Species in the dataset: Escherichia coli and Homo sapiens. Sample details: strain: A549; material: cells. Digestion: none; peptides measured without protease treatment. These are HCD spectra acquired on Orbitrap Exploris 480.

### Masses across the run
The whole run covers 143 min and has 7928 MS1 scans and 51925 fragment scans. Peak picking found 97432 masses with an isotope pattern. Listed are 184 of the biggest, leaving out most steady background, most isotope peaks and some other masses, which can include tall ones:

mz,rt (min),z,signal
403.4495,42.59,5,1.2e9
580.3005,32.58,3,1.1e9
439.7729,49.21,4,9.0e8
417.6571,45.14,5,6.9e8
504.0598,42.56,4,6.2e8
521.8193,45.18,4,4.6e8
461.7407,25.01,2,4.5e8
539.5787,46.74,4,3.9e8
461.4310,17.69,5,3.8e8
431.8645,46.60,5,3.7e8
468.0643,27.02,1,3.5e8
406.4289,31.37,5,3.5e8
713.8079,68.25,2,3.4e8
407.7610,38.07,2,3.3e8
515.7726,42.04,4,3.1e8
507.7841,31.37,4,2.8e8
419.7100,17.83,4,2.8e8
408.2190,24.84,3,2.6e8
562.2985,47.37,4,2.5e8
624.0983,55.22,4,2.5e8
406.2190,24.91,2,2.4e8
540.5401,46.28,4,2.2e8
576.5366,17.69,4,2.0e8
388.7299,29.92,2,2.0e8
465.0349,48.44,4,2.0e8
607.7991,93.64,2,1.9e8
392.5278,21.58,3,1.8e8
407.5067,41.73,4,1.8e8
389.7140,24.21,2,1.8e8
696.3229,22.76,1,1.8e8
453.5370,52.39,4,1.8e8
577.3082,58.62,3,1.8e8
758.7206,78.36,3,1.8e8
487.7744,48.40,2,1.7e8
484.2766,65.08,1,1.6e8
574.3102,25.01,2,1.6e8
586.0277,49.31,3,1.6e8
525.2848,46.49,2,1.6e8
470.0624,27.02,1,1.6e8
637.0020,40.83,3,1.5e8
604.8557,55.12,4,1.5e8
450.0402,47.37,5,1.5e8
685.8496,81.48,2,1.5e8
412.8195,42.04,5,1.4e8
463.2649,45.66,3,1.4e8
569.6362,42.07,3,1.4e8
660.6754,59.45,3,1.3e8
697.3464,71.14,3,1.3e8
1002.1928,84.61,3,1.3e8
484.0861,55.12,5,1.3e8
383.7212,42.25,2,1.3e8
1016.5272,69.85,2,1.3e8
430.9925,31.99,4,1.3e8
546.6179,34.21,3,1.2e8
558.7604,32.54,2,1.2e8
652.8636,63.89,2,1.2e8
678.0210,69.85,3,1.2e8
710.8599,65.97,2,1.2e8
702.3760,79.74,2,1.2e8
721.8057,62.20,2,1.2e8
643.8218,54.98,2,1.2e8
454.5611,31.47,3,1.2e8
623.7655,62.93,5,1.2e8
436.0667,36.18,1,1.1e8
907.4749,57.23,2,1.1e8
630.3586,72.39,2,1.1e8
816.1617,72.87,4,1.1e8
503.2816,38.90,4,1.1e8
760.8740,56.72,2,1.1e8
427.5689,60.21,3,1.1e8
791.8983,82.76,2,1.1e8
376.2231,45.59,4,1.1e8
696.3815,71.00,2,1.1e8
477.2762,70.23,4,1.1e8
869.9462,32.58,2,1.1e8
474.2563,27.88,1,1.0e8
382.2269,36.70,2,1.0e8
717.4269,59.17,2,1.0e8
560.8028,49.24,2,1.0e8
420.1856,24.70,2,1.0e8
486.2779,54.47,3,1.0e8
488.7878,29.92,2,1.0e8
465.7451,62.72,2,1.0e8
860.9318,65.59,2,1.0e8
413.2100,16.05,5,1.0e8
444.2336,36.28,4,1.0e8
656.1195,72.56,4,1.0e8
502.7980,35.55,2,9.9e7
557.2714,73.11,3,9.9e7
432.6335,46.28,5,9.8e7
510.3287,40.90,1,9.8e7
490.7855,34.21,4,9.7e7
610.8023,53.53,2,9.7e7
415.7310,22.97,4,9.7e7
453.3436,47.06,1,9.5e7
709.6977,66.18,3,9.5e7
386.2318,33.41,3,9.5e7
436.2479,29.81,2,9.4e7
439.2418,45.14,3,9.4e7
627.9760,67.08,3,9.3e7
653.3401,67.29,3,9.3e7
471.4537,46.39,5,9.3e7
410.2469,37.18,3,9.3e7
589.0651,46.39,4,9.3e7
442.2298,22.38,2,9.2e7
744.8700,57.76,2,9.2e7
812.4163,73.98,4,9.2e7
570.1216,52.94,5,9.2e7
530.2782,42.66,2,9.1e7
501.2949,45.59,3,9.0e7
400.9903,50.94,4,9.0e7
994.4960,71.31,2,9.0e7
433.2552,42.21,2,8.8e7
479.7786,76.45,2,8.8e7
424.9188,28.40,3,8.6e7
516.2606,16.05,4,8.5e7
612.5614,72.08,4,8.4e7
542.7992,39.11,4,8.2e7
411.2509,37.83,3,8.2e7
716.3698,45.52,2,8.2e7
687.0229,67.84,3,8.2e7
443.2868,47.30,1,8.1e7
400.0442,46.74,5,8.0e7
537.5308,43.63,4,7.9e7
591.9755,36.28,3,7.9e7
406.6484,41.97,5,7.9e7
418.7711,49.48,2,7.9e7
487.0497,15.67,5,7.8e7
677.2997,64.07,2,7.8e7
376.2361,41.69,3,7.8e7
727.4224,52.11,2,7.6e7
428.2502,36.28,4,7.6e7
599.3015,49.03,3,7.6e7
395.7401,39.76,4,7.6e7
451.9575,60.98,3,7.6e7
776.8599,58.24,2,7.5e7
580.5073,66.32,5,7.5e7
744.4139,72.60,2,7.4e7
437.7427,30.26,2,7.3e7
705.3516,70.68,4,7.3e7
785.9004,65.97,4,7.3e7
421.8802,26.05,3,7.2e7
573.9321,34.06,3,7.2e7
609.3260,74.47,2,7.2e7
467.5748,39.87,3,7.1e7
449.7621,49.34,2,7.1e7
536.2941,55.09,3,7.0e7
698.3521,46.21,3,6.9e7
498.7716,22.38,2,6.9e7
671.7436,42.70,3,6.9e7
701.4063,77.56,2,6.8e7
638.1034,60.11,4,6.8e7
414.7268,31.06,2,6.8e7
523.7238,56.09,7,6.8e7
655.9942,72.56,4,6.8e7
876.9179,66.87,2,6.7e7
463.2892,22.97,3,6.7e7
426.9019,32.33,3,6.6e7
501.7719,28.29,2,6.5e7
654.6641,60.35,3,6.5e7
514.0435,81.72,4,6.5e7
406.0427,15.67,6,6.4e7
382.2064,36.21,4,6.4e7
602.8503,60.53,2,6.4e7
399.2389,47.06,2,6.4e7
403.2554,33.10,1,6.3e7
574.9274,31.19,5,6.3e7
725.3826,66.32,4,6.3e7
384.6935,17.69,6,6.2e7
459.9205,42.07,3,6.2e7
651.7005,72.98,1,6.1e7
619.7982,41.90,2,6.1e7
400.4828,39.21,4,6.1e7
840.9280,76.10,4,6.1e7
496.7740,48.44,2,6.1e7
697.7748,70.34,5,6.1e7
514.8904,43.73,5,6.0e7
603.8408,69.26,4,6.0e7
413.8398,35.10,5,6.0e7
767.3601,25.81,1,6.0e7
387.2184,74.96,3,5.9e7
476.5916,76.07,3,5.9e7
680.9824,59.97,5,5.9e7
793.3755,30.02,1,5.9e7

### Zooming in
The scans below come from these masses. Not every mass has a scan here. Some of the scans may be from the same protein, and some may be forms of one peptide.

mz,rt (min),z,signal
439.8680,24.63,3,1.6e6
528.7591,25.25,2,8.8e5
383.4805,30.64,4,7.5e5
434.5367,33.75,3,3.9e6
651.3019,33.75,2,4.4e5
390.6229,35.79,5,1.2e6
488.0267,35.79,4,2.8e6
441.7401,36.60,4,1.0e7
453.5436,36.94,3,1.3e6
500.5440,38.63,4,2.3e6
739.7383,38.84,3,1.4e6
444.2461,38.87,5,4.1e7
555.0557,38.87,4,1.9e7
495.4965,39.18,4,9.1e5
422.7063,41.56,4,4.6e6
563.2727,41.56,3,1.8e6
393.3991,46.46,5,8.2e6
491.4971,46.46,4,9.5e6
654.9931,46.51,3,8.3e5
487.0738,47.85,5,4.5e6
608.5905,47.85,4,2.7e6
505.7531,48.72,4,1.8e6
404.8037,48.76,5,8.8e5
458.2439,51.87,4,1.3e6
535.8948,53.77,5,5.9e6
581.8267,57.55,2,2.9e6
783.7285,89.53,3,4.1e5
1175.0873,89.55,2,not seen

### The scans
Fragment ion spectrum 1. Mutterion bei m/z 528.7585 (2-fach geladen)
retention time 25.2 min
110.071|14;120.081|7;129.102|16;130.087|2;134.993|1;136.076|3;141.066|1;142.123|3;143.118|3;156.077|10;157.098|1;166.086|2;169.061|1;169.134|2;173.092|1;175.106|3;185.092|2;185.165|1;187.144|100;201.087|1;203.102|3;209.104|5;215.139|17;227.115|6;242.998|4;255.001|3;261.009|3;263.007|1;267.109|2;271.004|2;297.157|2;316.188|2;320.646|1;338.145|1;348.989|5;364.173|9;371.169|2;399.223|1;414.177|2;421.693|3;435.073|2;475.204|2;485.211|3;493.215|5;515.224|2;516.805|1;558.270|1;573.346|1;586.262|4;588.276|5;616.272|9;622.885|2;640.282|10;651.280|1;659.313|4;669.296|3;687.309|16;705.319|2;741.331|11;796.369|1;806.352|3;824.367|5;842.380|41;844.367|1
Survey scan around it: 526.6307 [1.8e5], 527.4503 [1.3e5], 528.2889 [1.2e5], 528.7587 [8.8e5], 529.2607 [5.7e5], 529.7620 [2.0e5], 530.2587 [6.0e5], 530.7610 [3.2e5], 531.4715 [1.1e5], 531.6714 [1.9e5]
Labelled peaks: y1 +H (156.077) | y2 +A (227.115) | y3 +H (364.173) | y4 +E (493.215) | y5 +F (640.282) | y5++ (320.646) | y6 +T (741.331) | y6++ (371.169) | y7 +T (842.380) | y7++ (421.693) | b2 +TI (215.139) | b3 +T (316.188) | y2-H2O (209.104) | y4-H2O (475.204) | y7-H2O (824.367) | b4-H2O (399.223) | a2 (187.144) | int. TT-CO (175.106) | int. TT-H2O (185.092) | int. TT (203.102) | int. EH (267.109) | int. EHA (338.145) | int. FEH (414.177) | int. FEHA (485.211) | int. TFEH (515.224) | imm H (110.071) | imm F (120.081)
Rank 1: TITTFEHAH [0.99]
From: Elongation factor 2 (EEF2, P13639)

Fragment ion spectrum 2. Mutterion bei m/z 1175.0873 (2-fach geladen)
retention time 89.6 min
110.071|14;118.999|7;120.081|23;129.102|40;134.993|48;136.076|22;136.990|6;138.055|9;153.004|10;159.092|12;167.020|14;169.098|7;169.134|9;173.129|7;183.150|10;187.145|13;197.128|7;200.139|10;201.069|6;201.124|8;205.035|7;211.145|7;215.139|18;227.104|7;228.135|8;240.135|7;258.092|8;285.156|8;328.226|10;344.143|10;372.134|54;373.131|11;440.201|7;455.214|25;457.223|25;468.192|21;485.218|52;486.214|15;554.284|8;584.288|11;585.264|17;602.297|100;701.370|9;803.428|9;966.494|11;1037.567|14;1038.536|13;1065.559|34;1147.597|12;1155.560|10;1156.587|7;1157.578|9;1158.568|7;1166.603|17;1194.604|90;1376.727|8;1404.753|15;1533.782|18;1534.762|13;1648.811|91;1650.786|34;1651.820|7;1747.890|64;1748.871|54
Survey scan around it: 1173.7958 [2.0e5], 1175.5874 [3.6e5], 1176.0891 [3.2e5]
Labelled peaks: y6 (602.297) | y7 +V (701.370) | b2 +TI (215.139) | b3 +L (328.226) | b7 (803.428) | b8 +Y (966.494) | b9 +V (1065.559) | b10 +E (1194.604) | b12 +PI (1404.753) | b13 +E (1533.782) | b14 +D (1648.811) | b15 +V (1747.890) | y6-NH3 (585.264) | b2-H2O (197.128) | a2 (187.145) | a9 (1037.567) | a10 (1166.603) | int. PI-CO (183.150) | int. NI-CO (200.139) | int. PC (201.069) | int. PI (211.145) | int. EP (227.104) | int. NI (228.135) | int. PCG (258.092) | int. GNI (285.156) | int. PCGN (372.134) | int. PIED (455.214) | int. PCGNI (485.218) | int. PIEDV (554.284) | imm Y (136.076)
Rank 1: TILMMGRYVEPIEDVPCGNIV [0.99]
From: Elongation factor 2 (EEF2, P13639)

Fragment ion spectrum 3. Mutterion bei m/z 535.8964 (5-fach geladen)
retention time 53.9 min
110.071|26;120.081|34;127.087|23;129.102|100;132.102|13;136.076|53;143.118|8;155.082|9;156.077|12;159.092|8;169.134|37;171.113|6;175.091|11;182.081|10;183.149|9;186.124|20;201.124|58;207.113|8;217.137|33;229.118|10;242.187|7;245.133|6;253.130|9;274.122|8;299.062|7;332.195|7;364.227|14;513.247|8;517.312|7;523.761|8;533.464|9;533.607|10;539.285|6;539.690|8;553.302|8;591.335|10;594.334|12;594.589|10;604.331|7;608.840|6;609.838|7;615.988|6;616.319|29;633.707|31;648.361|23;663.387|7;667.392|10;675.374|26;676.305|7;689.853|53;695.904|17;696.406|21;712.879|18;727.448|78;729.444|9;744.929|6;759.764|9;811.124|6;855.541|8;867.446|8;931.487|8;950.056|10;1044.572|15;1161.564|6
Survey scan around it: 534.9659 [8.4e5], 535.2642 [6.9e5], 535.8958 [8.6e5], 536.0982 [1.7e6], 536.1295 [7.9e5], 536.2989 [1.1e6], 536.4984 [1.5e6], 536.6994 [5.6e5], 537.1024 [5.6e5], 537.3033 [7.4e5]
Labelled peaks: y1 +I (132.102) | y4 +QRT (517.312) | y6 +PI (727.448) | y6++ (364.227) | y7 +K (855.541) | y12++ (744.929) | y16++ (950.056) | y16+++ (633.707) | y17+++ +T (667.392) | y19+++ +NY (759.764) | y21+++ +GP (811.124) | b2 +IM (245.133) | b5 +GPN (513.247) | b6 +Y (676.305) | y3-H2O++ (186.124) | a2 (217.137) | imm Y (136.076)
Rank 1: IMGPNYTPGKKEDLYLKPIQRTI [0.90]
From: Elongation factor 2 (EEF2, P13639)

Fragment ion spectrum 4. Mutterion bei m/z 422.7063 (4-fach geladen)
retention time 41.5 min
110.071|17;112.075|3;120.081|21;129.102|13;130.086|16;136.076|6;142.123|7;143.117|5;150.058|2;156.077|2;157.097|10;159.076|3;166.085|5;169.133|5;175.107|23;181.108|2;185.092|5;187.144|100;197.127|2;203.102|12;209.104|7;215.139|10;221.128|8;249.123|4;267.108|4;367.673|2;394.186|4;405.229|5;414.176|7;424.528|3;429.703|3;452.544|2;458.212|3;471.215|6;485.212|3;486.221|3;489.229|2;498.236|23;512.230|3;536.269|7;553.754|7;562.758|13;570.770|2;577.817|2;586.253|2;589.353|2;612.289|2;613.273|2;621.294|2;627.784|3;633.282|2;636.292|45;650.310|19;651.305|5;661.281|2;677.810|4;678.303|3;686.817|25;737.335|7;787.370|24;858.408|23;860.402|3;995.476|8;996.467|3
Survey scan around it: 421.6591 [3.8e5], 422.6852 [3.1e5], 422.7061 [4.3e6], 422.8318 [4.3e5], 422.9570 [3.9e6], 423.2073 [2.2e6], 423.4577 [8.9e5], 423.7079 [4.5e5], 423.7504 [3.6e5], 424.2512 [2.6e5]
Relative to scan 1, this peptide measures about 631.29 Da heavier. The peaks in common include that scan's b2. Moved by the same mass, divided by the ion's charge: scan 1's y1 to 787.370 (y6 here), y2 to 858.408 (y7 here), y3 to 995.476 (y8 here), y5++ to 636.292 (y10++ here), y6++ to 686.817 (y11++ here).
Labelled peaks: y1 +M (150.058) | y2 +V (249.123) | y3 +R (405.229) | y4 +M (536.269) | y5 +N (650.310) | y6 +H (787.370) | y6++ (394.186) | y7 +A (858.408) | y7++ (429.703) | y8 +H (995.476) | y8++ (498.236) | y9++ +E (562.758) | y10++ +F (636.292) | y10+++ (424.528) | y11++ +T (686.817) | y11+++ (458.212) | y12++ +T (737.335) | b2 +TI (215.139) | y5-NH3 (633.282) | y9-H2O++ (553.754) | y10-NH3++ (627.784) | y11-H2O++ (677.810) | y11-NH3++ (678.303) | b2-H2O (197.127) | a2 (187.144) | int. TT-CO (175.107) | int. HA-CO (181.108) | int. TT-H2O (185.092) | int. TT (203.102) | int. HA (209.104) | int. EH (267.108) | int. FEH (414.176) | int. FEHA (485.212) | imm H (110.071) | imm F (120.081)
Rank 1: TITTFEHAHNMRVM [0.99]
From: Elongation factor 2 (EEF2, P13639)

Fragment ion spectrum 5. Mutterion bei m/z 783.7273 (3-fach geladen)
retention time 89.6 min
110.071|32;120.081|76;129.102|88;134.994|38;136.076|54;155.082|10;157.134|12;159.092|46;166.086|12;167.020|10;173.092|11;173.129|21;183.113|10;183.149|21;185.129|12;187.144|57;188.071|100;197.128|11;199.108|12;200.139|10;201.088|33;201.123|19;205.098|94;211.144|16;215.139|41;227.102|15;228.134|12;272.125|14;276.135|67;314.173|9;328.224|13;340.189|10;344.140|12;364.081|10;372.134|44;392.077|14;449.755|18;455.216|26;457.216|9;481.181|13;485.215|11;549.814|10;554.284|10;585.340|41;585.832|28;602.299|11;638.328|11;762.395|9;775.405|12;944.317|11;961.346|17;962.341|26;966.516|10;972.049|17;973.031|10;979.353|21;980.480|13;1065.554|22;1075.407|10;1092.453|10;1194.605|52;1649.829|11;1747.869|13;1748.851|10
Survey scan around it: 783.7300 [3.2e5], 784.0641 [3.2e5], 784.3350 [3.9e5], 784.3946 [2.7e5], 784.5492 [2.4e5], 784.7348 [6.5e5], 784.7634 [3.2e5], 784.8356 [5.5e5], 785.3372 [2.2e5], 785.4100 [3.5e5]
The same neutral mass as scan 2, at another charge and at about the same time. The peaks in common include scan 2's b2, b3, b9, b10, b15 and y6.
Labelled peaks: y6 (602.299) | b2 +TI (215.139) | b3 +L (328.224) | b9 (1065.554) | b10 +E (1194.605) | b15 (1747.869) | b2-H2O (197.128) | a2 (187.144) | imm Y (136.076)
Rank 1: TILMMGRYVEPIEDVPCGNIV [0.90]
From: Elongation factor 2 (EEF2, P13639)

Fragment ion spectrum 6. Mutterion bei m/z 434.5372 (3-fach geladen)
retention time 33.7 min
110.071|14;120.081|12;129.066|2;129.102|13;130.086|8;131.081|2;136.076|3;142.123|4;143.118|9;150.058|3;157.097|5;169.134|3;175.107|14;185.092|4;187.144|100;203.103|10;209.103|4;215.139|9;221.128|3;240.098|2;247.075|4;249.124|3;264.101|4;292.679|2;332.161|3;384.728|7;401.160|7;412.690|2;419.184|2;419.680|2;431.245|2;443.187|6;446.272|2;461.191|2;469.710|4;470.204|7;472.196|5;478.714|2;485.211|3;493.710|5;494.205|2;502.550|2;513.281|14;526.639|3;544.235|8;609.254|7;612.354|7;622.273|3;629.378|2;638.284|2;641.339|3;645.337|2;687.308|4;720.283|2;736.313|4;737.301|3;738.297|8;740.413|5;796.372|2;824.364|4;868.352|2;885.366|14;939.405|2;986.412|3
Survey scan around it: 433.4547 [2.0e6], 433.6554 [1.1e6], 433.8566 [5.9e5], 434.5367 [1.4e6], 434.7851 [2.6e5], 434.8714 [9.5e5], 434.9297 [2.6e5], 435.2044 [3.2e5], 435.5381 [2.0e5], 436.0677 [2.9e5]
Relative to scan 1, the neutral mass is about 245.09 Da heavier. The peaks in common include scan 1's b2. Shifted by that mass: that scan's y1 to 401.160 (y3 here), y2 to 472.196 (y4 here), y3 to 609.254 (y5 here), y4 to 738.297 (y6 here), y5 to 885.366 (y7 here).
Labelled peaks: y1 +M (150.058) | y2 +N (264.101) | y3 +H (401.160) | y4 +A (472.196) | y5 +H (609.254) | y6 +E (738.297) | y7 +F (885.366) | y7++ (443.187) | y8 +T (986.412) | y8++ (493.710) | y9++ +T (544.235) | b2 +TI (215.139) | y2-NH3 (247.075) | y6-H2O (720.283) | a2 (187.144) | int. TT-CO (175.107) | int. TT-H2O (185.092) | int. TT (203.103) | int. HA (209.103) | int. TF-CO (221.128) | int. TF (249.124) | int. FEHA (485.211) | imm H (110.071) | imm F (120.081)
Rank 1: TITTFEHAHNM [0.99]
From: Elongation factor 2 (EEF2, P13639)

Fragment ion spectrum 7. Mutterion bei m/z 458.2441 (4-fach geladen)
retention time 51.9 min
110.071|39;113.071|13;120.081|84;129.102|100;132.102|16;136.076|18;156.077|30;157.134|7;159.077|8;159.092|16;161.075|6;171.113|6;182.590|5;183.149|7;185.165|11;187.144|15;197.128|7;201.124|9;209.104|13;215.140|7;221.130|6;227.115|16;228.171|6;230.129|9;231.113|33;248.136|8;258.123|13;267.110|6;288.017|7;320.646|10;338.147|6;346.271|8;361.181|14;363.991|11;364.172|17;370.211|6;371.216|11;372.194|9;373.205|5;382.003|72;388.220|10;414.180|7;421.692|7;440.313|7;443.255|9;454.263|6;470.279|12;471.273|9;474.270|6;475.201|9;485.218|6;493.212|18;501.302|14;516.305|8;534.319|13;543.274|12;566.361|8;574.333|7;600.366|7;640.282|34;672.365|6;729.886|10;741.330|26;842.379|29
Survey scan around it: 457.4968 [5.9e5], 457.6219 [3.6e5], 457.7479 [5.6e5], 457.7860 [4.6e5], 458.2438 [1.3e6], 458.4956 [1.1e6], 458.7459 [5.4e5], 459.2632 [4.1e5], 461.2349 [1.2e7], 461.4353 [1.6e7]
Relative to scan 1, this peptide measures about 773.44 Da heavier. Shared peaks include scan 1's y2, y3, y4, y5, y5++, y6, y7 and y7++.
Labelled peaks: y1 +H (156.077) | y2 +A (227.115) | y3 +H (364.172) | y3++ (182.590) | y4 +E (493.212) | y5 +F (640.282) | y5++ (320.646) | y6 +T (741.330) | y7 +T (842.379) | y7++ (421.692) | y2-H2O (209.104) | y4-H2O (475.201) | b2-H2O (258.123) | b3-NH3 (372.194) | b4-H2O (470.279) | a2 (248.136) | int. EHA (338.147) | int. TGTI (373.205) | int. KTGT (388.220) | int. FEH (414.180) | imm H (110.071) | imm F (120.081)
Rank 1: QFLVKTGTITTFEHAH [0.90]
From: Elongation factor 2 (EEF2, P13639)

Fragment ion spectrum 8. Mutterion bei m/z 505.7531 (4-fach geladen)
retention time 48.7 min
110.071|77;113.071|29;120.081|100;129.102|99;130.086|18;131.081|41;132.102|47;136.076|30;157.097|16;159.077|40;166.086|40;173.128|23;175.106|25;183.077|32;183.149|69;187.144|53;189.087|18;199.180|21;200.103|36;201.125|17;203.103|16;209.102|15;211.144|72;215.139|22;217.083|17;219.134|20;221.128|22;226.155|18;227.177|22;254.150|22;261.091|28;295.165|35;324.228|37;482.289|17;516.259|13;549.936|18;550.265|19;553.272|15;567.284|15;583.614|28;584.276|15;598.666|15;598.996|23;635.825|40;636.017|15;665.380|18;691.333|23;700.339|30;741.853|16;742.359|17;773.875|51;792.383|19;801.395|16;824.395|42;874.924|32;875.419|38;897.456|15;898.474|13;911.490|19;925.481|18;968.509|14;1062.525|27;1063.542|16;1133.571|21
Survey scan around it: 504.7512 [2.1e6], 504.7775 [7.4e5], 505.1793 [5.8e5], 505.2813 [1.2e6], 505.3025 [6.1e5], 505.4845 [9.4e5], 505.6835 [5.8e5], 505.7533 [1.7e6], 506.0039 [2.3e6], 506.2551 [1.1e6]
Labelled peaks: y1 +F (166.086) | y7 (925.481) | y8 +H (1062.525) | y9 +A (1133.571) | y9++ (567.284) | y10++ +H (635.825) | y11++ +E (700.339) | y12++ +F (773.875) | y12+++ (516.259) | y13++ +T (824.395) | y13+++ (549.936) | y14++ +T (874.924) | y14+++ (583.614) | b2 +GT (159.077) | y11-H2O++ (691.333) | b3-H2O (254.150) | a2 (131.081) | imm H (110.071) | imm F (120.081) | y13+++ M+1 (550.265) | y14++ M+1 (875.419)
Rank 1: GTITTFEHAHNMRVMKF [0.99]
From: Elongation factor 2 (EEF2, P13639)

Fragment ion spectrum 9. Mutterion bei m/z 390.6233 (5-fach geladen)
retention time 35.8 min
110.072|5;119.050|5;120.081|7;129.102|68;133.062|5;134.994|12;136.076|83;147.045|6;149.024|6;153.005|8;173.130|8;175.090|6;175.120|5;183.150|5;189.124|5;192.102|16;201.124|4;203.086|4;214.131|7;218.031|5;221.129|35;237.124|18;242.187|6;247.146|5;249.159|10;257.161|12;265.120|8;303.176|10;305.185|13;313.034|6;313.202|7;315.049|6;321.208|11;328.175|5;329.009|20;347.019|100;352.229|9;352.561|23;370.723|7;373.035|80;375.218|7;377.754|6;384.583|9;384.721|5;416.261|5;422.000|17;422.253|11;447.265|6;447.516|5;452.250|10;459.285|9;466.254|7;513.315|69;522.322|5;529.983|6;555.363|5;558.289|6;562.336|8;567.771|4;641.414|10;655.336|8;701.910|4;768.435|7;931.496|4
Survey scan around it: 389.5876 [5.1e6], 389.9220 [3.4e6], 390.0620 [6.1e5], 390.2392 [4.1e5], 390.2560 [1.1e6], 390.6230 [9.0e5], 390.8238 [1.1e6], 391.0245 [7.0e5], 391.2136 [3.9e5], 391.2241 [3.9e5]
Labelled peaks: y1 +R (175.120) | y2 +Q (303.176) | y3 +I (416.261) | y4 +P (513.315) | y4++ (257.161) | y5 +K (641.414) | y5++ (321.208) | y6++ +L (377.754) | y7++ +Y (459.285) | y11++ (701.910) | y13+++ +GK (529.983) | y14+++ +P (562.336) | b2 +YT (265.120) | a2 (237.124) | imm Y (136.076)
Rank 1: YTPGKKEDLYLKPIQR [0.99]
From: Elongation factor 2 (EEF2, P13639)

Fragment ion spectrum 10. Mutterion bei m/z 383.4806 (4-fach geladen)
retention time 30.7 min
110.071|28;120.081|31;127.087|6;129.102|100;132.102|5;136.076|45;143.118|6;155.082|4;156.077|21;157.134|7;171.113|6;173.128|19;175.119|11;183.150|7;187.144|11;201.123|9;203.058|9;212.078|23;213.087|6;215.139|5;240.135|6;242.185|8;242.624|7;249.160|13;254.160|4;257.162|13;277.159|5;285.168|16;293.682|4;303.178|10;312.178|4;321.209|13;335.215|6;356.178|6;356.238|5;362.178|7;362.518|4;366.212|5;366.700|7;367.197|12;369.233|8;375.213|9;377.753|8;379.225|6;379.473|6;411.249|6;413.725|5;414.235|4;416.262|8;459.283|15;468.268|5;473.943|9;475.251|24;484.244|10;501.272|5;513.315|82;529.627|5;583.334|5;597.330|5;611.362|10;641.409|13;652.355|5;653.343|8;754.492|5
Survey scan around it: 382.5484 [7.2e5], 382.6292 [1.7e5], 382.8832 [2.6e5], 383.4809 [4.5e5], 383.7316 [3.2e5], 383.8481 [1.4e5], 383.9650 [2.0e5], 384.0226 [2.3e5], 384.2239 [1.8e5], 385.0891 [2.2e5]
Against scan 9, the neutral mass is about 418.19 Da lighter. Shared peaks include scan 9's y2, y3, y4, y4++, y5, y5++, y6++ and y7++.
Labelled peaks: y1 +R (175.119) | y2 +Q (303.178) | y3 +I (416.262) | y4 +P (513.315) | y4++ (257.162) | y5 +K (641.409) | y5++ (321.209) | y6 +L (754.492) | y6++ (377.753) | y7++ +Y (459.283) | y11+++ (468.268) | b2++ +KK (129.102) | b4 +ED (501.272) | y2-H2O (285.168) | y6-NH3++ (369.233) | b4-NH3 (484.244) | b4-NH3++ (242.624) | b5-NH3 (597.330) | precursor-NH3++++ (379.225) | int. LK (242.185) | imm Y (136.076) | precursor-NH3++++ M+1 (379.473)
Rank 1: KKEDLYLKPIQR [0.99]
From: Elongation factor 2 (EEF2, P13639)

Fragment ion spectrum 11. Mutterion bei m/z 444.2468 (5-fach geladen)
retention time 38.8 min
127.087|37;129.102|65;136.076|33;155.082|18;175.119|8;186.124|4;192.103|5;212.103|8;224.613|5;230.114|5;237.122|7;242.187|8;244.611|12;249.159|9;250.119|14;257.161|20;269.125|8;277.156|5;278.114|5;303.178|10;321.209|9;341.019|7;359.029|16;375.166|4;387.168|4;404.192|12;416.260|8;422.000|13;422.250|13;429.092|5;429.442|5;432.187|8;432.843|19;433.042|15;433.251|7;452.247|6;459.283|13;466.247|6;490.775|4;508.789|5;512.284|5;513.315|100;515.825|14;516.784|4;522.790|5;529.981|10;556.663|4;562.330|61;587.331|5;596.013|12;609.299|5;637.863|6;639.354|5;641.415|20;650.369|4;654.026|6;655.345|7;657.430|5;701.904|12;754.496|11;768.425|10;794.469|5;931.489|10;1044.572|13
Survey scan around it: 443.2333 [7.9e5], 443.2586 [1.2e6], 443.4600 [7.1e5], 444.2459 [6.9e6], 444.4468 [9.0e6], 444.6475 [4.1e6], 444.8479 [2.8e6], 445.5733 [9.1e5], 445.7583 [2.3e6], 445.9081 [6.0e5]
Compared with scan 9, this peptide measures about 268.12 Da heavier. Shared peaks include scan 9's y4, y4++, y5, y5++, y7++, y11++, y13+++ and y14+++.
Labelled peaks: y1 +R (175.119) | y2 +Q (303.178) | y3 +I (416.260) | y4 +P (513.315) | y4++ (257.161) | y5 +K (641.415) | y5++ (321.209) | y6 +L (754.496) | y7++ +Y (459.283) | y8++ +L (515.825) | y10++ +ED (637.863) | y11++ +K (701.904) | y13++ +GK (794.469) | y13+++ (529.981) | y14+++ +P (562.330) | y15+++ +T (596.013) | y16+++ +Y (650.369) | y18^5 +PN (432.843) | b2 +GP (155.082) | b3 +N (269.125) | b4 +Y (432.187) | a2 (127.087) | a4 (404.192) | int. GK (186.124) | int. PN (212.103) | int. LK (242.187) | int. LY-CO (249.159) | int. NY-CO (250.119) | int. LY (277.156) | int. NY (278.114) | int. PNY (375.166) | int. PGKKED (655.345) | imm Y (136.076) | y18^5 M+1 (433.042)
Rank 1: GPNYTPGKKEDLYLKPIQR [0.99]
From: Elongation factor 2 (EEF2, P13639)

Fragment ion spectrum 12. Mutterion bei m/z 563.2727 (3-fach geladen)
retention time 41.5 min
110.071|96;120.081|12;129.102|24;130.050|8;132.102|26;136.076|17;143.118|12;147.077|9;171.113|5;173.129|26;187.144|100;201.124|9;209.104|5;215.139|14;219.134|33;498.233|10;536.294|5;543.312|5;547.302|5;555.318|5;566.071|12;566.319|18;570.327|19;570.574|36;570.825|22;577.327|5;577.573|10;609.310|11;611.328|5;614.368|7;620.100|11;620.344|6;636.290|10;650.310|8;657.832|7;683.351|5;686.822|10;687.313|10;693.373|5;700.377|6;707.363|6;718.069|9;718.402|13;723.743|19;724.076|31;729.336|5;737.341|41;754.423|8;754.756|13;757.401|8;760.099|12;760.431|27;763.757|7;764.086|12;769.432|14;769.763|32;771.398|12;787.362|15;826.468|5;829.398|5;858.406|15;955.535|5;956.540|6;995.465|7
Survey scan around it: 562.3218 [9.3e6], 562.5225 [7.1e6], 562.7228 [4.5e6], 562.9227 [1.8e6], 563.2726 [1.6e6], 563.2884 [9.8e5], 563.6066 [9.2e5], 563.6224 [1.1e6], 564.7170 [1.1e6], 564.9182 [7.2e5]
The same neutral mass as scan 4, in a different charge state and at about the same time. Shared peaks include scan 4's y5, y6, y7, y8, y8++, y10++, y11++ and y12++.
Labelled peaks: y5 (650.310) | y6 +H (787.362) | y7 +A (858.406) | y8 +H (995.465) | y8++ (498.233) | y10++ +FE (636.290) | y11++ +T (686.822) | y12++ +T (737.341) | b2 +TI (215.139) | a2 (187.144) | imm H (110.071) | imm F (120.081)
Rank 1: TITTFEHAHNMRVM [0.99]
From: Elongation factor 2 (EEF2, P13639)

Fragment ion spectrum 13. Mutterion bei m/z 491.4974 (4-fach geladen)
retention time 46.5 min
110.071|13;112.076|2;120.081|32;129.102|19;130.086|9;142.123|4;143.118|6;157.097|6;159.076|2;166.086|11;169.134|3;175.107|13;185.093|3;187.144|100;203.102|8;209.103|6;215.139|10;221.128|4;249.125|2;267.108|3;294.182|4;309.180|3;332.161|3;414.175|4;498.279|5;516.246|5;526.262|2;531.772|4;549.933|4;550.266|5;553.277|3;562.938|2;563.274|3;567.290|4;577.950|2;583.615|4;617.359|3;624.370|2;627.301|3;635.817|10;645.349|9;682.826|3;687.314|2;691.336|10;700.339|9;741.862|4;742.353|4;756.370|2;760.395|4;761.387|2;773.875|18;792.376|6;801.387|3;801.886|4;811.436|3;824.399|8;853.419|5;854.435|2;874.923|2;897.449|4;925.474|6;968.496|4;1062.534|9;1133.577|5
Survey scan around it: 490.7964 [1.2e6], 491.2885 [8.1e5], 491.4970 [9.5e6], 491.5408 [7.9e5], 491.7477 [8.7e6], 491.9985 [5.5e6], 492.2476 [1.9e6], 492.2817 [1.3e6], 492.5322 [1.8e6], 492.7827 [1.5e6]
Against scan 8, the neutral mass is about 57.02 Da lighter. Shared peaks include scan 8's y10++, y11++, y12++, y12+++, y13++, y13+++, y14++ and y14+++.
Labelled peaks: y1 +F (166.086) | y2 +K (294.182) | y6 (811.436) | y7 +N (925.474) | y8 +H (1062.534) | y8++ (531.772) | y9 +A (1133.577) | y9++ (567.290) | y10++ +H (635.817) | y11++ +E (700.339) | y12++ +F (773.875) | y12+++ (516.246) | y13++ +T (824.399) | y13+++ (549.933) | y14++ +T (874.923) | y14+++ (583.615) | b2 +TI (215.139) | y10-NH3++ (627.301) | y11-H2O++ (691.336) | a2 (187.144) | int. TT-CO (175.107) | int. TT-H2O (185.093) | int. TT (203.102) | int. HA (209.103) | int. TF-CO (221.128) | int. TF (249.125) | int. EH (267.108) | int. FEH (414.175) | imm H (110.071) | imm F (120.081) | y13+++ M+1 (550.266)
Rank 1: TITTFEHAHNMRVMKF [0.99]
From: Elongation factor 2 (EEF2, P13639)
Apparently also in the isolation window: GRIGNFIVKKPMVLGHEA, charge 4, m/z 492.28; its peaks: b5 (498.279) | y5 (526.262) | b6 (645.349) | y7 (756.370) | y8 (853.419)

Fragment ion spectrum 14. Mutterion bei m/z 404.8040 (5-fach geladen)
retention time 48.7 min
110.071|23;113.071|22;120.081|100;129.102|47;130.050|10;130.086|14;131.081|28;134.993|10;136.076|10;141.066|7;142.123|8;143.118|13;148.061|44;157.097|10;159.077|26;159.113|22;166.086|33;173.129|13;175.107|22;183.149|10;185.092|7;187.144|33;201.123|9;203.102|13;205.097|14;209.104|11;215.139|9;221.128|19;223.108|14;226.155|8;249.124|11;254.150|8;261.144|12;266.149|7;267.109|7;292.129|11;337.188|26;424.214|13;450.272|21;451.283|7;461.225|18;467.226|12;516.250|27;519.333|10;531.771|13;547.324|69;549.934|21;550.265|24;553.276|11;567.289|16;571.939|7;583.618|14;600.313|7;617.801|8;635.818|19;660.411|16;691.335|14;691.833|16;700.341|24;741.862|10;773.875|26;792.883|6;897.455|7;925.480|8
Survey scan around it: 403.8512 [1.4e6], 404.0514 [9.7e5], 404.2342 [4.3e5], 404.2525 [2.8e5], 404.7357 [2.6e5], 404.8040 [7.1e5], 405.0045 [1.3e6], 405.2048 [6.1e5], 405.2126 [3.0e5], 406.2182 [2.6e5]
Same neutral mass as scan 8, at another charge and at about the same time. The peaks in common include that scan's y7, y9++, y10++, y11++, y12++, y12+++, y13+++ and y14+++.
Labelled peaks: y1 +F (166.086) | y7 (925.480) | y8++ +H (531.771) | y9++ +A (567.289) | y10++ +H (635.818) | y10+++ (424.214) | y11++ +E (700.341) | y11+++ (467.226) | y12++ +F (773.875) | y12+++ (516.250) | y13+++ +T (549.934) | y14+++ +T (583.618) | b2 +GT (159.077) | y11-H2O++ (691.335) | y11-NH3++ (691.833) | b2-H2O (141.066) | b3-H2O (254.150) | a2 (131.081) | imm H (110.071) | imm F (120.081) | y13+++ M+1 (550.265)
Rank 1: GTITTFEHAHNMRVMKF [0.99]
From: Elongation factor 2 (EEF2, P13639)

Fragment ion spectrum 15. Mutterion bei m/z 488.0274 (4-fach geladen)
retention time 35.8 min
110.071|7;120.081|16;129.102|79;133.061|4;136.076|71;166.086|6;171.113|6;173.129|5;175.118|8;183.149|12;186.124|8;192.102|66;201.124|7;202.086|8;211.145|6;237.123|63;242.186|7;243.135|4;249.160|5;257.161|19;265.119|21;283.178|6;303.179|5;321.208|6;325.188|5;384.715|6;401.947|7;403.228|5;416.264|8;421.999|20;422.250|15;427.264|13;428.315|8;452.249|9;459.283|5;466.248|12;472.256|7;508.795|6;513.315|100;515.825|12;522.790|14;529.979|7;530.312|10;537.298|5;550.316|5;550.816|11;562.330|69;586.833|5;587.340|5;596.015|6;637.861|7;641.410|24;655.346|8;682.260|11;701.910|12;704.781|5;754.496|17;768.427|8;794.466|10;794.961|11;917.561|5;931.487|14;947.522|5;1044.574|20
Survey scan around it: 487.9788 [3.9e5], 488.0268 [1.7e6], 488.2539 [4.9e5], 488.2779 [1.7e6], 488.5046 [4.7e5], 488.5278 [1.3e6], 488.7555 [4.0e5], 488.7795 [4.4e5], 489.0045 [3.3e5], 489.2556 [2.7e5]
Same neutral mass as scan 9, at another charge and at about the same time. Shared peaks include that scan's y4, y4++, y5, y5++, y7++, y11++, y13+++ and y14+++.
Labelled peaks: y1 +R (175.118) | y2 +Q (303.179) | y3 +I (416.264) | y4 +P (513.315) | y4++ (257.161) | y5 +K (641.410) | y5++ (321.208) | y6 +L (754.496) | y7 +Y (917.561) | y7++ (459.283) | y8++ +L (515.825) | y10++ +ED (637.861) | y11++ +K (701.910) | y13++ +GK (794.466) | y13+++ (529.979) | y14+++ +P (562.330) | y14++++ (421.999) | y15+++ +T (596.015) | b2 +YT (265.119) | a2 (237.123) | int. PI-CO (183.149) | int. GK (186.124) | int. PI (211.145) | int. LK (242.186) | int. PGK (283.178) | int. PGKKED (655.346) | imm Y (136.076) | y14++++ M+1 (422.250) | y13+++ M+1 (530.312) | y13++ M+1 (794.961)
Rank 1: YTPGKKEDLYLKPIQR [0.99]
From: Elongation factor 2 (EEF2, P13639)

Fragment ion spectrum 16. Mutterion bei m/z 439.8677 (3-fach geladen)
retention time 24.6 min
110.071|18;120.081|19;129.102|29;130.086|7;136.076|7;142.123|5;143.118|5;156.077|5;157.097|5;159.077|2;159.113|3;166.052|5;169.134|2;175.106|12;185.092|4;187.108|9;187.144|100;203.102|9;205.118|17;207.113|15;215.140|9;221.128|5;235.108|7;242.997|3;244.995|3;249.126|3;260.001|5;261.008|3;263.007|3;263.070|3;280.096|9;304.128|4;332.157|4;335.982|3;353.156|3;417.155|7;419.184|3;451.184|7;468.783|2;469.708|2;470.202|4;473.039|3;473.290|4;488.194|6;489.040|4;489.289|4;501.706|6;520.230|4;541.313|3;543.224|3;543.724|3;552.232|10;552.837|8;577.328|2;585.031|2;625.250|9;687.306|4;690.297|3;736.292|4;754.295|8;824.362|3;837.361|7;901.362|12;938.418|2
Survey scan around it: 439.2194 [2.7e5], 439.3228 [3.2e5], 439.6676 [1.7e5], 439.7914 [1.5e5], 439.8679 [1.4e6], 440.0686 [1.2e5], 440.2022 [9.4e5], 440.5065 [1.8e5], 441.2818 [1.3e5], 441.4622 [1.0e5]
Compared with scan 6, this peptide measures about 15.99 Da heavier. Recurring here: that scan's b2. Moved by the same mass: that scan's y1 to 166.052, y2 to 280.096, y3 to 417.155, y4 to 488.194, y5 to 625.250.
Labelled peaks: y1 +M[+15.9949] (166.052) | y2 +N (280.096) | y3 +H (417.155) | y4 +A (488.194) | y5 +H (625.250) | y6 +E (754.295) | y7 +F (901.362) | y7++ (451.184) | y8++ +T (501.706) | y9++ +T (552.232) | b2 +TI (215.140) | y2-NH3 (263.070) | y3-CH4SO (353.156) | y6-CH4SO (690.297) | y7-CH4SO (837.361) | y7-CH4SO++ (419.184) | y8-CH4SO++ (469.708) | y9-CH4SO++ (520.230) | y9-H2O++ (543.224) | y9-NH3++ (543.724) | a2 (187.144) | int. TT-CO (175.106) | int. TT-H2O (185.092) | int. TT (203.102) | int. TF-CO (221.128) | int. TF (249.126) | imm H (110.071) | imm F (120.081)
Rank 1: TITTFEHAHNM[+15.9949] [0.99]
From: Elongation factor 2 (EEF2, P13639)

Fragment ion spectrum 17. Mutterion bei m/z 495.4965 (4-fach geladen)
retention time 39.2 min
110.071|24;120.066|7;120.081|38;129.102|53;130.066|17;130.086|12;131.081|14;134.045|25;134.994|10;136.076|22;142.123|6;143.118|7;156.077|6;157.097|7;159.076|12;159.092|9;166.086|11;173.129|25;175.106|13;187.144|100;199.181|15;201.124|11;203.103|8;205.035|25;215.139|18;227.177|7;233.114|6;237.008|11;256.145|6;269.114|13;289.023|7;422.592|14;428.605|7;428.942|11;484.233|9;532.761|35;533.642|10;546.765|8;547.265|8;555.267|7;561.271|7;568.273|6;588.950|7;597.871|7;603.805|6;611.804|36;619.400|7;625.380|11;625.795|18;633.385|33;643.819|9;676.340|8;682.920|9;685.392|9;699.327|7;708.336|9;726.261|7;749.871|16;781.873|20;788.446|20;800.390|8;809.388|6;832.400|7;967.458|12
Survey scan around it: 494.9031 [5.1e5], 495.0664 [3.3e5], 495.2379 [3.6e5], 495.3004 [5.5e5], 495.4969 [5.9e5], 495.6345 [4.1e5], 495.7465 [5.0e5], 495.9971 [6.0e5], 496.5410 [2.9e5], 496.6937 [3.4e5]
Relative to scan 13, the neutral mass is about 16.00 Da heavier. Shared peaks include that scan's b2 and y1. Shifted by that mass, divided by the ion's charge: scan 13's y10++ to 643.819, y11++ to 708.336, y12++ to 781.873, y13++ to 832.400, y13+++ to 555.267.
Labelled peaks: y1 +F (166.086) | y10++ (643.819) | y11++ +E (708.336) | y12++ +F (781.873) | y13++ +T (832.400) | y13+++ (555.267) | y14+++ +T (588.950) | b2 +TI (215.139) | y11-CH4SO++ (676.340) | y11-H2O++ (699.327) | y12-CH4SO++ (749.871) | a2 (187.144) | imm H (110.071) | imm F (120.081)
Rank 1: TITTFEHAHNMRVM[+15.9949]KF [0.50]; TITTFEHAHNM[+15.9949]RVMKF [0.40]
Same sequence; the site is what is uncertain.
From: Elongation factor 2 (EEF2, P13639)

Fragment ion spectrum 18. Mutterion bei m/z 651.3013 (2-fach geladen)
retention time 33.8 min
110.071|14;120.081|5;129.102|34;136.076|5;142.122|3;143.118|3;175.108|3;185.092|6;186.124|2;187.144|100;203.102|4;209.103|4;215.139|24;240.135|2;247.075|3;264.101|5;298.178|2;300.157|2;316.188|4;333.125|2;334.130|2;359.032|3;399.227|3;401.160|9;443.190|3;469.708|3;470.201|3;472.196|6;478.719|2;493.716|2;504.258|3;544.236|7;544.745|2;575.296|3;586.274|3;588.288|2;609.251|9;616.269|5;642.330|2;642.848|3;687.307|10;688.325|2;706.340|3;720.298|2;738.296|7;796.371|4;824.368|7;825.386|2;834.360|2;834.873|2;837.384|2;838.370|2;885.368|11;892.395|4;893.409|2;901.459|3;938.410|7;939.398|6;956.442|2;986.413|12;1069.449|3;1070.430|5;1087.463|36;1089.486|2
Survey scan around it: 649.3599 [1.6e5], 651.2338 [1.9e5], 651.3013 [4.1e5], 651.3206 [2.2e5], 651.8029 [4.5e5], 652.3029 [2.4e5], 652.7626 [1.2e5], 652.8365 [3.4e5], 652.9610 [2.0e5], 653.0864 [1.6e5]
Same neutral mass as scan 6, in a different charge state and at about the same time. Recurring here: that scan's y4, y5, y6, y7, y7++, y8, y8++ and y9++.
Labelled peaks: y2 +NM (264.101) | y3 +H (401.160) | y4 +A (472.196) | y5 +H (609.251) | y6 +E (738.296) | y7 +F (885.368) | y7++ (443.190) | y8 +T (986.413) | y8++ (493.716) | y9 +T (1087.463) | y9++ (544.236) | b2 +TI (215.139) | b3 +T (316.188) | y2-NH3 (247.075) | y6-H2O (720.298) | y9-H2O (1069.449) | y9-NH3 (1070.430) | b3-H2O (298.178) | b4-H2O (399.227) | a2 (187.144) | int. TT-CO (175.108) | int. TT-H2O (185.092) | int. TT (203.102) | int. HA (209.103) | imm H (110.071) | imm F (120.081)
Rank 1: TITTFEHAHNM [0.99]
From: Elongation factor 2 (EEF2, P13639)

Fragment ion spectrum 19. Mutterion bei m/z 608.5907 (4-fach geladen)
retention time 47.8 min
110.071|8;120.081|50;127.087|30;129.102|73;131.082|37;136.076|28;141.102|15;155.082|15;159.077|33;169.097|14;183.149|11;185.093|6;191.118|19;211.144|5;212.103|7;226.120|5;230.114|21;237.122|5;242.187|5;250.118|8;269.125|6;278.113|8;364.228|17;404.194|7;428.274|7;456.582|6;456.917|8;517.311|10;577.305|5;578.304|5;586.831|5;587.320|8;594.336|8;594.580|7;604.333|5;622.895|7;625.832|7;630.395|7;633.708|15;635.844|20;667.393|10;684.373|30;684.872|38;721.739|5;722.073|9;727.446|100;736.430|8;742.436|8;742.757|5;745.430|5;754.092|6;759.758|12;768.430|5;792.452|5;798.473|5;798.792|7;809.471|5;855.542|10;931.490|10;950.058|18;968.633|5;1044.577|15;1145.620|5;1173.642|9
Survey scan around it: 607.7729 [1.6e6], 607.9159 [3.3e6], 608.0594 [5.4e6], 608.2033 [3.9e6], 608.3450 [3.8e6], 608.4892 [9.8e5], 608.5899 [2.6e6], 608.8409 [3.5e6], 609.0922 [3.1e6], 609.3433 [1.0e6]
Compared with scan 11, the neutral mass is about 214.14 Da heavier. Shared peaks include that scan's b2 and b3. Shifted by that mass, divided by the ion's charge: that scan's y2 to 517.311 (y4 here), y3 to 630.395 (y5 here), y4 to 727.446 (y6 here), y4++ to 364.228 (y6++ here), y5 to 855.542 (y7 here).
Labelled peaks: y4 (517.311) | y5 +I (630.395) | y6 +P (727.446) | y6++ (364.228) | y7 +K (855.542) | y7++ (428.274) | y8 +L (968.633) | y10++ +LY (622.895) | y16++ (950.058) | y16+++ (633.708) | y17+++ +T (667.393) | y18+++ +Y (721.739) | y19+++ +N (759.758) | y20++++ +P (594.336) | b2 +GP (155.082) | b3 +N (269.125) | a2 (127.087) | precursor-NH3++++ (604.333) | imm Y (136.076) | y18+++ M+1 (722.073)
Rank 1: GPNYTPGKKEDLYLKPIQRTI [0.99]
From: Elongation factor 2 (EEF2, P13639)

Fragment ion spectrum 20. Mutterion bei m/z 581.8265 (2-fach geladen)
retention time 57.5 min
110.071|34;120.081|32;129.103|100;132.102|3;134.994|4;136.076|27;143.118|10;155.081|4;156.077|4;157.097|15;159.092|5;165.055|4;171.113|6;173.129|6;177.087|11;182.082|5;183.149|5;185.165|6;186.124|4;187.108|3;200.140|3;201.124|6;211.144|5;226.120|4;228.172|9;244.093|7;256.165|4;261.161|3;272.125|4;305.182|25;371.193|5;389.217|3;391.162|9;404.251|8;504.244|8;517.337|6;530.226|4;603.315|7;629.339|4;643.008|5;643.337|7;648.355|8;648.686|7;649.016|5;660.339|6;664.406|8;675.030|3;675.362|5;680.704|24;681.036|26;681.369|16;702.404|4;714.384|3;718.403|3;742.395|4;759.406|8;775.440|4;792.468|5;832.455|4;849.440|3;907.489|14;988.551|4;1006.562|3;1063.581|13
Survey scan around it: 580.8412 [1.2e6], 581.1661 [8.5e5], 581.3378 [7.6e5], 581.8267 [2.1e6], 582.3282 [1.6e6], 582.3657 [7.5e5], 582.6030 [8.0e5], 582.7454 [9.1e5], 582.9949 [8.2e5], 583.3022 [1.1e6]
Labelled peaks: y2 +TG (177.087) | y3 +K (305.182) | y4 +V (404.251) | y5 +L (517.337) | y6 +F (664.406) | y7 +Q (792.468) | y8 +D (907.489) | y9 +V (1006.562) | y10 +G (1063.581) | b2 +VG (157.097) | b3 +V (256.165) | b4 +D (371.193) | b7 +QFL (759.406) | y7-NH3 (775.440) | y9-H2O (988.551) | a2 (129.103) | a3 (228.172) | int. DQ (244.093) | int. FL (261.161) | int. GVD (272.125) | int. QFL (389.217) | int. DQF (391.162) | int. DQFL (504.244) | imm F (120.081)
Rank 1: VGVDQFLVKTG [0.99]
From: Elongation factor 2 (EEF2, P13639)

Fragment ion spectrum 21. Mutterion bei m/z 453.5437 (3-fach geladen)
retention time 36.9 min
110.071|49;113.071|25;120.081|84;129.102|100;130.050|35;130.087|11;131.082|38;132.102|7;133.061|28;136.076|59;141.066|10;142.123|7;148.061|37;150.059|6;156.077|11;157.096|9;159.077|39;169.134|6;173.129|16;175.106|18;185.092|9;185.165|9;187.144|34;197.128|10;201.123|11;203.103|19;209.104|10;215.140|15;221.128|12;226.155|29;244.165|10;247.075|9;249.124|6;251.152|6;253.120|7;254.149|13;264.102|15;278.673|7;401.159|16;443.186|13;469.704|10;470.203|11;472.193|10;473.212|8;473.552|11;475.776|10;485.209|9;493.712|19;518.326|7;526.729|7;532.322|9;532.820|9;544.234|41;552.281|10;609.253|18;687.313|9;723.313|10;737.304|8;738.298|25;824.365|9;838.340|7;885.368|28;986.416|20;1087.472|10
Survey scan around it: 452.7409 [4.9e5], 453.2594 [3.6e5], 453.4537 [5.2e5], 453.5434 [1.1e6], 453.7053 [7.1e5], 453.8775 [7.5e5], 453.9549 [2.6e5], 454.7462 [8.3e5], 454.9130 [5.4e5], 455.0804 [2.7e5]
Against scan 6, this peptide measures about 57.02 Da heavier. Recurring here: scan 6's y4, y5, y6, y7, y7++, y8, y8++ and y9++.
Labelled peaks: y1 +M (150.059) | y2 +N (264.102) | y3 +H (401.159) | y4 +A (472.193) | y5 +H (609.253) | y6 +E (738.298) | y7 +F (885.368) | y7++ (443.186) | y8 +T (986.416) | y8++ (493.712) | y9 +T (1087.472) | y9++ (544.234) | b2 +GT (159.077) | y2-NH3 (247.075) | b2-H2O (141.066) | b3-H2O (254.149) | a2 (131.082) | a3 (244.165) | int. TT-CO (175.106) | int. TT-H2O (185.092) | int. TI-CO (187.144) | int. TI-H2O (197.128) | int. TT (203.103) | int. HA (209.104) | int. TI (215.140) | int. TF-CO (221.128) | int. TF (249.124) | imm H (110.071) | imm F (120.081)
Rank 1: GTITTFEHAHNM [0.99]
From: Elongation factor 2 (EEF2, P13639)

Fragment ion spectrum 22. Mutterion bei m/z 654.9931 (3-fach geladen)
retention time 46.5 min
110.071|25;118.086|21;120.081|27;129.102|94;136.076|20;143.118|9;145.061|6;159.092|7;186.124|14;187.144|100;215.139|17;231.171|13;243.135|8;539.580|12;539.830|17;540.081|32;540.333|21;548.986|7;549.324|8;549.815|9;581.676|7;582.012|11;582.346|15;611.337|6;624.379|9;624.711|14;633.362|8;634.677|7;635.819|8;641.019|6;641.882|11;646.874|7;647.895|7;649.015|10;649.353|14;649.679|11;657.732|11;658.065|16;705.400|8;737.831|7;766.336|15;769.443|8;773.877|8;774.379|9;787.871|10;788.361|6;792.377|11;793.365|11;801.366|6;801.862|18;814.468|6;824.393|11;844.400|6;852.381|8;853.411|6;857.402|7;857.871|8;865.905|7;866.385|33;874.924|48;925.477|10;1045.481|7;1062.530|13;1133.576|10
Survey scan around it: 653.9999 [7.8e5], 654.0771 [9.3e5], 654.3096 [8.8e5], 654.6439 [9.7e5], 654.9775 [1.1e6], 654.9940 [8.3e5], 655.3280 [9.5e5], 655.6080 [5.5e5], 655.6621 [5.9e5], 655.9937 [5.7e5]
Same neutral mass as scan 13, in a different charge state and at about the same time. Recurring here: that scan's b2, y7, y8, y9, y10++, y12++, y13++ and y14++.
Labelled peaks: y7 (925.477) | y8 +H (1062.530) | y9 +A (1133.576) | y10++ +H (635.819) | y12++ +FE (773.877) | y13++ +T (824.393) | y14++ +T (874.924) | b2 +TI (215.139) | a2 (187.144) | imm H (110.071) | imm F (120.081) | y12++ M+1 (774.379)
Rank 1: TITTFEHAHNMRVMKF [0.90]
From: Elongation factor 2 (EEF2, P13639)

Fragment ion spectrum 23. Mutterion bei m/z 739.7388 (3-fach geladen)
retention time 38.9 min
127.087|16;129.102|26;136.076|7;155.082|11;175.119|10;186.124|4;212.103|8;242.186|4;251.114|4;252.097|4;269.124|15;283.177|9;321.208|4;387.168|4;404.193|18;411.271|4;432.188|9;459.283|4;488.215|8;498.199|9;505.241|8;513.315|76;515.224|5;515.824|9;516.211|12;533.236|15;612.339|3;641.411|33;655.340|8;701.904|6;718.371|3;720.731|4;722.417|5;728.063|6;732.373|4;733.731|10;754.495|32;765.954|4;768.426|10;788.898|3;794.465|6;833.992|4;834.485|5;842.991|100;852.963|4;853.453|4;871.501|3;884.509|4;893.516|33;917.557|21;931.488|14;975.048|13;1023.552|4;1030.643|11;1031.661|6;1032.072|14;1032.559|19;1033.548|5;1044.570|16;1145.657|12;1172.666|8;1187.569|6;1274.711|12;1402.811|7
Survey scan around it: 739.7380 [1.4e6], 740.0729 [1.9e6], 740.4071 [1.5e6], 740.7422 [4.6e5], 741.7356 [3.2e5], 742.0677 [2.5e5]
The same neutral mass as scan 11, in a different charge state and at about the same time. Shared peaks include scan 11's y4, y5, y5++, y6, y7++, y8++, y11++ and y13++.
Labelled peaks: y1 +R (175.119) | y4 +PIQ (513.315) | y5 +K (641.411) | y5++ (321.208) | y6 +L (754.495) | y7 +Y (917.557) | y7++ (459.283) | y8 +L (1030.643) | y8++ (515.824) | y10 +ED (1274.711) | y11 +K (1402.811) | y11++ (701.904) | y12++ +K (765.954) | y13++ +G (794.465) | y14++ +P (842.991) | y15++ +T (893.516) | y16++ +Y (975.048) | y17++ +N (1032.072) | y18+++ +P (720.731) | b2 +GP (155.082) | b3 +N (269.124) | b4 +Y (432.188) | b5 +T (533.236) | b11 (1187.569) | b14++ +LYL (788.898) | y14-H2O++ (833.992) | y14-NH3++ (834.485) | y15-H2O++ (884.509) | y17-NH3++ (1023.552) | b3-H2O (251.114) | b3-NH3 (252.097) | b5-H2O (515.224) | b5-NH3 (516.211) | a2 (127.087) | a4 (404.193) | a5 (505.241) | precursor-H2O+++ (733.731) | int. GK (186.124) | int. PN (212.103) | int. LK (242.186) | int. PGK (283.177) | int. PGKK (411.271) | int. PGKKED (655.340) | imm Y (136.076)
Rank 1: GPNYTPGKKEDLYLKPIQR [0.99]
From: Elongation factor 2 (EEF2, P13639)

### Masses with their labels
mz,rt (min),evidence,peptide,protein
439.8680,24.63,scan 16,TITTFEHAHNM[+15.9949],EEF2
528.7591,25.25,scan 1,TITTFEHAH,EEF2
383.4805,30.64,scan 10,KKEDLYLKPIQR,EEF2
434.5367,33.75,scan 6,TITTFEHAHNM,EEF2
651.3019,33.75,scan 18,TITTFEHAHNM,EEF2
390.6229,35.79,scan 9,YTPGKKEDLYLKPIQR,EEF2
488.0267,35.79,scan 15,YTPGKKEDLYLKPIQR,EEF2
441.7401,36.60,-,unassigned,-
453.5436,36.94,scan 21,GTITTFEHAHNM,EEF2
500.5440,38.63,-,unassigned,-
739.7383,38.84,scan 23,GPNYTPGKKEDLYLKPIQR,EEF2
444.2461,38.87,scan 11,GPNYTPGKKEDLYLKPIQR,EEF2
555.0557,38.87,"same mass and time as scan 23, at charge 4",GPNYTPGKKEDLYLKPIQR,EEF2
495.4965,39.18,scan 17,TITTFEHAHNMRVM[+15.9949]KF (site uncertain),EEF2
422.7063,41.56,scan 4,TITTFEHAHNMRVM,EEF2
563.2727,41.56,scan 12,TITTFEHAHNMRVM,EEF2
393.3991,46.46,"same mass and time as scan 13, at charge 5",TITTFEHAHNMRVMKF,EEF2
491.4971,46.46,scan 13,TITTFEHAHNMRVMKF,EEF2
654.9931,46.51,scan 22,TITTFEHAHNMRVMKF,EEF2
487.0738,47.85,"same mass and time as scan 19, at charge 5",GPNYTPGKKEDLYLKPIQRTI,EEF2
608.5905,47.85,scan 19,GPNYTPGKKEDLYLKPIQRTI,EEF2
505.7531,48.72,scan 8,GTITTFEHAHNMRVMKF,EEF2
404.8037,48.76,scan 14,GTITTFEHAHNMRVMKF,EEF2
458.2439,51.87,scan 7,QFLVKTGTITTFEHAH,EEF2
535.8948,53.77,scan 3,IMGPNYTPGKKEDLYLKPIQRTI,EEF2
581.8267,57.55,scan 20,VGVDQFLVKTG,EEF2
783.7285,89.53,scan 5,TILMMGRYVEPIEDVPCGNIV,EEF2
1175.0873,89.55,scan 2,TILMMGRYVEPIEDVPCGNIV,EEF2

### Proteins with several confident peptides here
- Scans 1, 2, 3, 4, 5, 6, 7, 8, 9, 10, 11, 12, 13, 14, 15, 16, 17, 18, 19, 20, 21, 22 and 23: 14 peptides of Elongation factor 2 (EEF2, P13639). These scans cover residues 429-470 and 473-499 of its 858 residues.